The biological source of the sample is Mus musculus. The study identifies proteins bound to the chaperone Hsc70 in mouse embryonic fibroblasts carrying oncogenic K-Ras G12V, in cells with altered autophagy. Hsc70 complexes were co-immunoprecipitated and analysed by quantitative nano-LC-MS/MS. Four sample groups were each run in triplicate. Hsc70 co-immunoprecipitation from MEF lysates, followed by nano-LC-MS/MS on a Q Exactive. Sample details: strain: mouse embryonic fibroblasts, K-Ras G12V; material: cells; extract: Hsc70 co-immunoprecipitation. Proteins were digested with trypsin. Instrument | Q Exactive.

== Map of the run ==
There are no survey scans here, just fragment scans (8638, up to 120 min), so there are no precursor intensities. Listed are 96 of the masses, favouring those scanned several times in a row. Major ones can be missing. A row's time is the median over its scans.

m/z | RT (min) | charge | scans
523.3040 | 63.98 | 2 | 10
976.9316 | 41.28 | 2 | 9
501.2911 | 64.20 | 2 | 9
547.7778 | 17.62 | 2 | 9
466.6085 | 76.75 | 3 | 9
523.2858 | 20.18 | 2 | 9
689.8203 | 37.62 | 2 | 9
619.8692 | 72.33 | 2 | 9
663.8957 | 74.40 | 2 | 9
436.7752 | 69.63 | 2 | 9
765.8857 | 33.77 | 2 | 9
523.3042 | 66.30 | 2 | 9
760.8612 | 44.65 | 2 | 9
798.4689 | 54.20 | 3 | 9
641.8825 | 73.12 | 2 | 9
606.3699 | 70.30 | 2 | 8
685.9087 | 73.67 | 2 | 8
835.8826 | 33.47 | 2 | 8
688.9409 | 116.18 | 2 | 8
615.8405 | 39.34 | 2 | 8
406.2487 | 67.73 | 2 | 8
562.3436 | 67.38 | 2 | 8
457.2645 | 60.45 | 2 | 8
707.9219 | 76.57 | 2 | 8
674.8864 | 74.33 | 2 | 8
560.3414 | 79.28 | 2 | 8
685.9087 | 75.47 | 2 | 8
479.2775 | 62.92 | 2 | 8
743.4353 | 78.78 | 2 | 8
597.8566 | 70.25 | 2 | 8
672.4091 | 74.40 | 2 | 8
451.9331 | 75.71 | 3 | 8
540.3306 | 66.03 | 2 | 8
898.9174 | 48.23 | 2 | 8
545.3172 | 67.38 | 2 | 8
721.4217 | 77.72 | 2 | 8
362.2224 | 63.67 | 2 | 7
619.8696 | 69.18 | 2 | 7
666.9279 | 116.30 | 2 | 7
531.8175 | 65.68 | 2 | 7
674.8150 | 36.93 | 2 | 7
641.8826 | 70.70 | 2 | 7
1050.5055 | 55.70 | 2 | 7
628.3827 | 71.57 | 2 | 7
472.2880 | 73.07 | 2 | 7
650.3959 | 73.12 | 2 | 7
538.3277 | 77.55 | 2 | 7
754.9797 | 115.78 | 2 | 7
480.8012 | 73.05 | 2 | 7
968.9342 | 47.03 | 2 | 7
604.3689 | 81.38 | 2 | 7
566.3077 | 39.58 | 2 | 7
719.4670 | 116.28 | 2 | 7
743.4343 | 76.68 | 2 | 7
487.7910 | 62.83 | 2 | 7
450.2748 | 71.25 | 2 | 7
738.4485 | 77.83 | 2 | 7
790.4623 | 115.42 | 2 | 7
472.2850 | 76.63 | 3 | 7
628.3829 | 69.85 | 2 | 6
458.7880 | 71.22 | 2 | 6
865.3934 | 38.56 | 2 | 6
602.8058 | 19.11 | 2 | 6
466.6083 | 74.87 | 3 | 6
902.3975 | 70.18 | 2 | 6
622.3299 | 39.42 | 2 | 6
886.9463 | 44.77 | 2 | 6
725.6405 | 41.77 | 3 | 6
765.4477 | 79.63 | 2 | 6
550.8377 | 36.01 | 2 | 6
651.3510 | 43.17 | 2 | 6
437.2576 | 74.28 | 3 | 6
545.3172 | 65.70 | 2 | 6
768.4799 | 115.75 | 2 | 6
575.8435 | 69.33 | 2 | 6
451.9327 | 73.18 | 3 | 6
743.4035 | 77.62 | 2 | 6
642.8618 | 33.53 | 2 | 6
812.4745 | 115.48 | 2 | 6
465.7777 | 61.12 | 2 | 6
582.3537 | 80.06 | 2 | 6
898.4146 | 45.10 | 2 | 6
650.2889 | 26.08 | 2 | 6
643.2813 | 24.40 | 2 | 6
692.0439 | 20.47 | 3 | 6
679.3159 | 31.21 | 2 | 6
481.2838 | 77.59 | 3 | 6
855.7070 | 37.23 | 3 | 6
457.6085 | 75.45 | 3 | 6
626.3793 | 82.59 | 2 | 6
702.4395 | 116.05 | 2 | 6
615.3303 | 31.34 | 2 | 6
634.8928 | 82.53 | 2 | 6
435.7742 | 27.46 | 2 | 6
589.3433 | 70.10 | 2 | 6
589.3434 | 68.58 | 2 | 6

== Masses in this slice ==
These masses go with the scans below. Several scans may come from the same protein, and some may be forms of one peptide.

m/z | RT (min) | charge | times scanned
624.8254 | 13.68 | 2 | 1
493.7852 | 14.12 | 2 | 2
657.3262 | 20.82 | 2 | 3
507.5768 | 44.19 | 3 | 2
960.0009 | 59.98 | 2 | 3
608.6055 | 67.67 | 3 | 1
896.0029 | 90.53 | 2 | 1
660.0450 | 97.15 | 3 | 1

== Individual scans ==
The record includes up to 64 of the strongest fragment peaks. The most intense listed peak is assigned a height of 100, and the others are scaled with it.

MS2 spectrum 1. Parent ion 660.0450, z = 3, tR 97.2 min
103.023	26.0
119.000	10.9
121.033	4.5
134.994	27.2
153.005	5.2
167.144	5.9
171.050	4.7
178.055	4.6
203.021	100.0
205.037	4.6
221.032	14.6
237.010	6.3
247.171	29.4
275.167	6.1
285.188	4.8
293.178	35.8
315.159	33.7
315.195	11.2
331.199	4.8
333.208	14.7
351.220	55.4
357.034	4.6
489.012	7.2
Match: no confident match

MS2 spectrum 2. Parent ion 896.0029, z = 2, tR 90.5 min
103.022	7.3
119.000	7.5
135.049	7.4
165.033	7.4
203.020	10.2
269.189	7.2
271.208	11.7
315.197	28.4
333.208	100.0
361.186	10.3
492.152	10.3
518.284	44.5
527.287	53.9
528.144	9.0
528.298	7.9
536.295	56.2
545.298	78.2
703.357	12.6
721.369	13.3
Match: none found

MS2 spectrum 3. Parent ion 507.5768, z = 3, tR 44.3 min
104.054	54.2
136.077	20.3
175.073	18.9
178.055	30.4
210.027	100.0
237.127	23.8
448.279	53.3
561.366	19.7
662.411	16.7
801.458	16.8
Match: DSTYSMSSTLSLTK (60%)
Matched peaks: 104.054 [imm. M], 136.077 [imm. Y], 175.073 [a2], 448.279 [y4], 561.366 [y5], 662.411 [y6]

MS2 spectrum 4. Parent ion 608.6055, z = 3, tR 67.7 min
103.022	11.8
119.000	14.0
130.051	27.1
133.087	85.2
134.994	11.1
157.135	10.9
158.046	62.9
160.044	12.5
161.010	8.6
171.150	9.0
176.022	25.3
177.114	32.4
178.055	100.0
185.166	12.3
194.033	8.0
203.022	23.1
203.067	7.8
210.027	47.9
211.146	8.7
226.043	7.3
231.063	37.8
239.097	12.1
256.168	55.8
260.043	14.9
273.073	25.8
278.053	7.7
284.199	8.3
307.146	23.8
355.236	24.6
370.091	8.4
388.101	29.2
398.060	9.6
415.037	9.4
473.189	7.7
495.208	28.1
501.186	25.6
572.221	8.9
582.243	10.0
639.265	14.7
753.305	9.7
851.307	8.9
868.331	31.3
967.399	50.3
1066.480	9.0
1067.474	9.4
Match: DDELTALVVDNGSGMC(+57.02)K (90%)
Matched peaks: 203.067 [a2], 231.063 [b2], 284.199 [int. ALV], 307.146 [y2], 473.189 [b4], 495.208 [y4], 582.243 [y5], 639.265 [y6], 753.305 [y7], 851.307 [y8-NH3], 868.331 [y8], 967.399 [y9], 1066.480 [y10], 1067.474 [y10 iso1]

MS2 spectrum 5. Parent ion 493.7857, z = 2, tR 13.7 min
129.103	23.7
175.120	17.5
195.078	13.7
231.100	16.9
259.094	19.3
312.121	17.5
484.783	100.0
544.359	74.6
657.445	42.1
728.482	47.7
Match: EEAIKQLR (98%)
Matched peaks: 175.120 [y1], 231.100 [a2], 259.094 [b2], 312.121 [b3-H2O], 484.783 [precursor-H2O²⁺], 544.359 [y4], 657.445 [y5], 728.482 [y6]

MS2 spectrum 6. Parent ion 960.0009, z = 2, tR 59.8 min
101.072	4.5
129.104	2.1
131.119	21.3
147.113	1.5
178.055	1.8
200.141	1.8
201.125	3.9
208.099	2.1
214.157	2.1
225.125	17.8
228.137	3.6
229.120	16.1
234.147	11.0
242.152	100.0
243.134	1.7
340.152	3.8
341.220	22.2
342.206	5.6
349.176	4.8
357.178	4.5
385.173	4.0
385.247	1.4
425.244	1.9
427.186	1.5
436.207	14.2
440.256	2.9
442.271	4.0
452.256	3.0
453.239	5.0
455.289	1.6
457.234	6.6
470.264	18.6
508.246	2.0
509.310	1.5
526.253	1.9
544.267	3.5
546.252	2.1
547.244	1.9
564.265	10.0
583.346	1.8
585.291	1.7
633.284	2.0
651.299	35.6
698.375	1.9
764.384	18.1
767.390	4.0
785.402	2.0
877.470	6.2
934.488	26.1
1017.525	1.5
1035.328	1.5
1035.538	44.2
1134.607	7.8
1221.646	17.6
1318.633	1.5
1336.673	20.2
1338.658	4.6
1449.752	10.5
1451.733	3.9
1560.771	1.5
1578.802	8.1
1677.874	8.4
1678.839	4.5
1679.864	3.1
Match: LQVELDSVTGLLSQSDSK (99%)
Matched peaks: 101.072 [imm. Q], 129.104 [y1-H2O], 147.113 [y1], 200.141 [int. QV-CO], 201.125 [int. VT], 214.157 [a2], 225.125 [b2-NH3], 228.137 [int. QV], 229.120 [int. VE], 234.147 [y2], 242.152 [b2], 243.134 [int. EL], 341.220 [b3], 342.206 [int. VEL], 349.176 [y3], 357.178 [int. QVE], 385.247 [int. TGLL], 436.207 [y4], 442.271 [a4], 452.256 [b4-H2O], 453.239 [b4-NH3], 457.234 [int. VELD], 470.264 [b4], 546.252 [y5-H2O], 547.244 [y5-NH3], 564.265 [y5], 583.346 [b5], 633.284 [y6-H2O], 651.299 [y6], 698.375 [b6], 764.384 [y7], 767.390 [b7-H2O], 785.402 [b7], 877.470 [y8], 934.488 [y9], 1017.525 [y10-H2O], 1035.538 [y10], 1134.607 [y11], 1221.646 [y12], 1336.673 [y13], 1449.752 [y14], 1560.771 [y15-H2O], 1578.802 [y15], 1677.874 [y16]

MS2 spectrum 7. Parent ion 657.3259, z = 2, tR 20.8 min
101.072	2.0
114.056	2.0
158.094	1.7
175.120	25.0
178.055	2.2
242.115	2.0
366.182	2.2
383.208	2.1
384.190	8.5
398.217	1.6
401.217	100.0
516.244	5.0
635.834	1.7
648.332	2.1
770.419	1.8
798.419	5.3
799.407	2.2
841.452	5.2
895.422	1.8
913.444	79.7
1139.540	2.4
Match: (+42.01)-AQRTGLEDPER (99%)
Matched peaks: 101.072 [imm. Q], 114.056 [b1], 158.094 [y1-NH3], 175.120 [y1], 242.115 [b2], 383.208 [y3-H2O], 384.190 [y3-NH3], 398.217 [b3], 401.217 [y3], 516.244 [y4], 648.332 [precursor-H2O²⁺], 770.419 [a7], 798.419 [b7], 913.444 [b8], 1139.540 [b10]

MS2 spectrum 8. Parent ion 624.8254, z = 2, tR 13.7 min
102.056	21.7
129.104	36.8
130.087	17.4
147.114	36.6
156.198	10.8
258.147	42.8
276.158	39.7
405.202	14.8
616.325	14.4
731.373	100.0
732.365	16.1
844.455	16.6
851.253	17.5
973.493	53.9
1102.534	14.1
Match: RLASTSDIEEK (90%)
Matched peaks: 102.056 [imm. E], 129.104 [y1-H2O], 130.087 [y1-NH3], 147.114 [y1], 258.147 [y2-H2O], 276.158 [y2], 405.202 [y3], 616.325 [precursor-NH3²⁺], 731.373 [b7], 844.455 [b8], 973.493 [b9], 1102.534 [b10]

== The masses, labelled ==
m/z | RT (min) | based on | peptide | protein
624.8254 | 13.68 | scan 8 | RLASTSDIEEK | -
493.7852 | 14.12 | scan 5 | EEAIKQLR | Myh9 (or a close relative)
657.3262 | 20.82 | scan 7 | (+42.01)-AQRTGLEDPER | Myh10
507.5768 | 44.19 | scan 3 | DSTYSMSSTLSLTK (uncertain) | -
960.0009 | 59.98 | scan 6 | LQVELDSVTGLLSQSDSK | Myh9
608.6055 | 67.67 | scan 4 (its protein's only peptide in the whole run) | DDELTALVVDNGSGMC(+57.02)K | Actbl2 (rests on one peptide)
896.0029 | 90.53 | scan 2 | unknown | -
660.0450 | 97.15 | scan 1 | unknown | -

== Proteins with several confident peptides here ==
- Scans 5 and 6: 2 peptides of Myosin-9 (Myh9, Q8VDD5). These scans cover residues 1278-1295 and 1634-1641 of its 1960 residues. 1 of the peptides could also come from a close relative.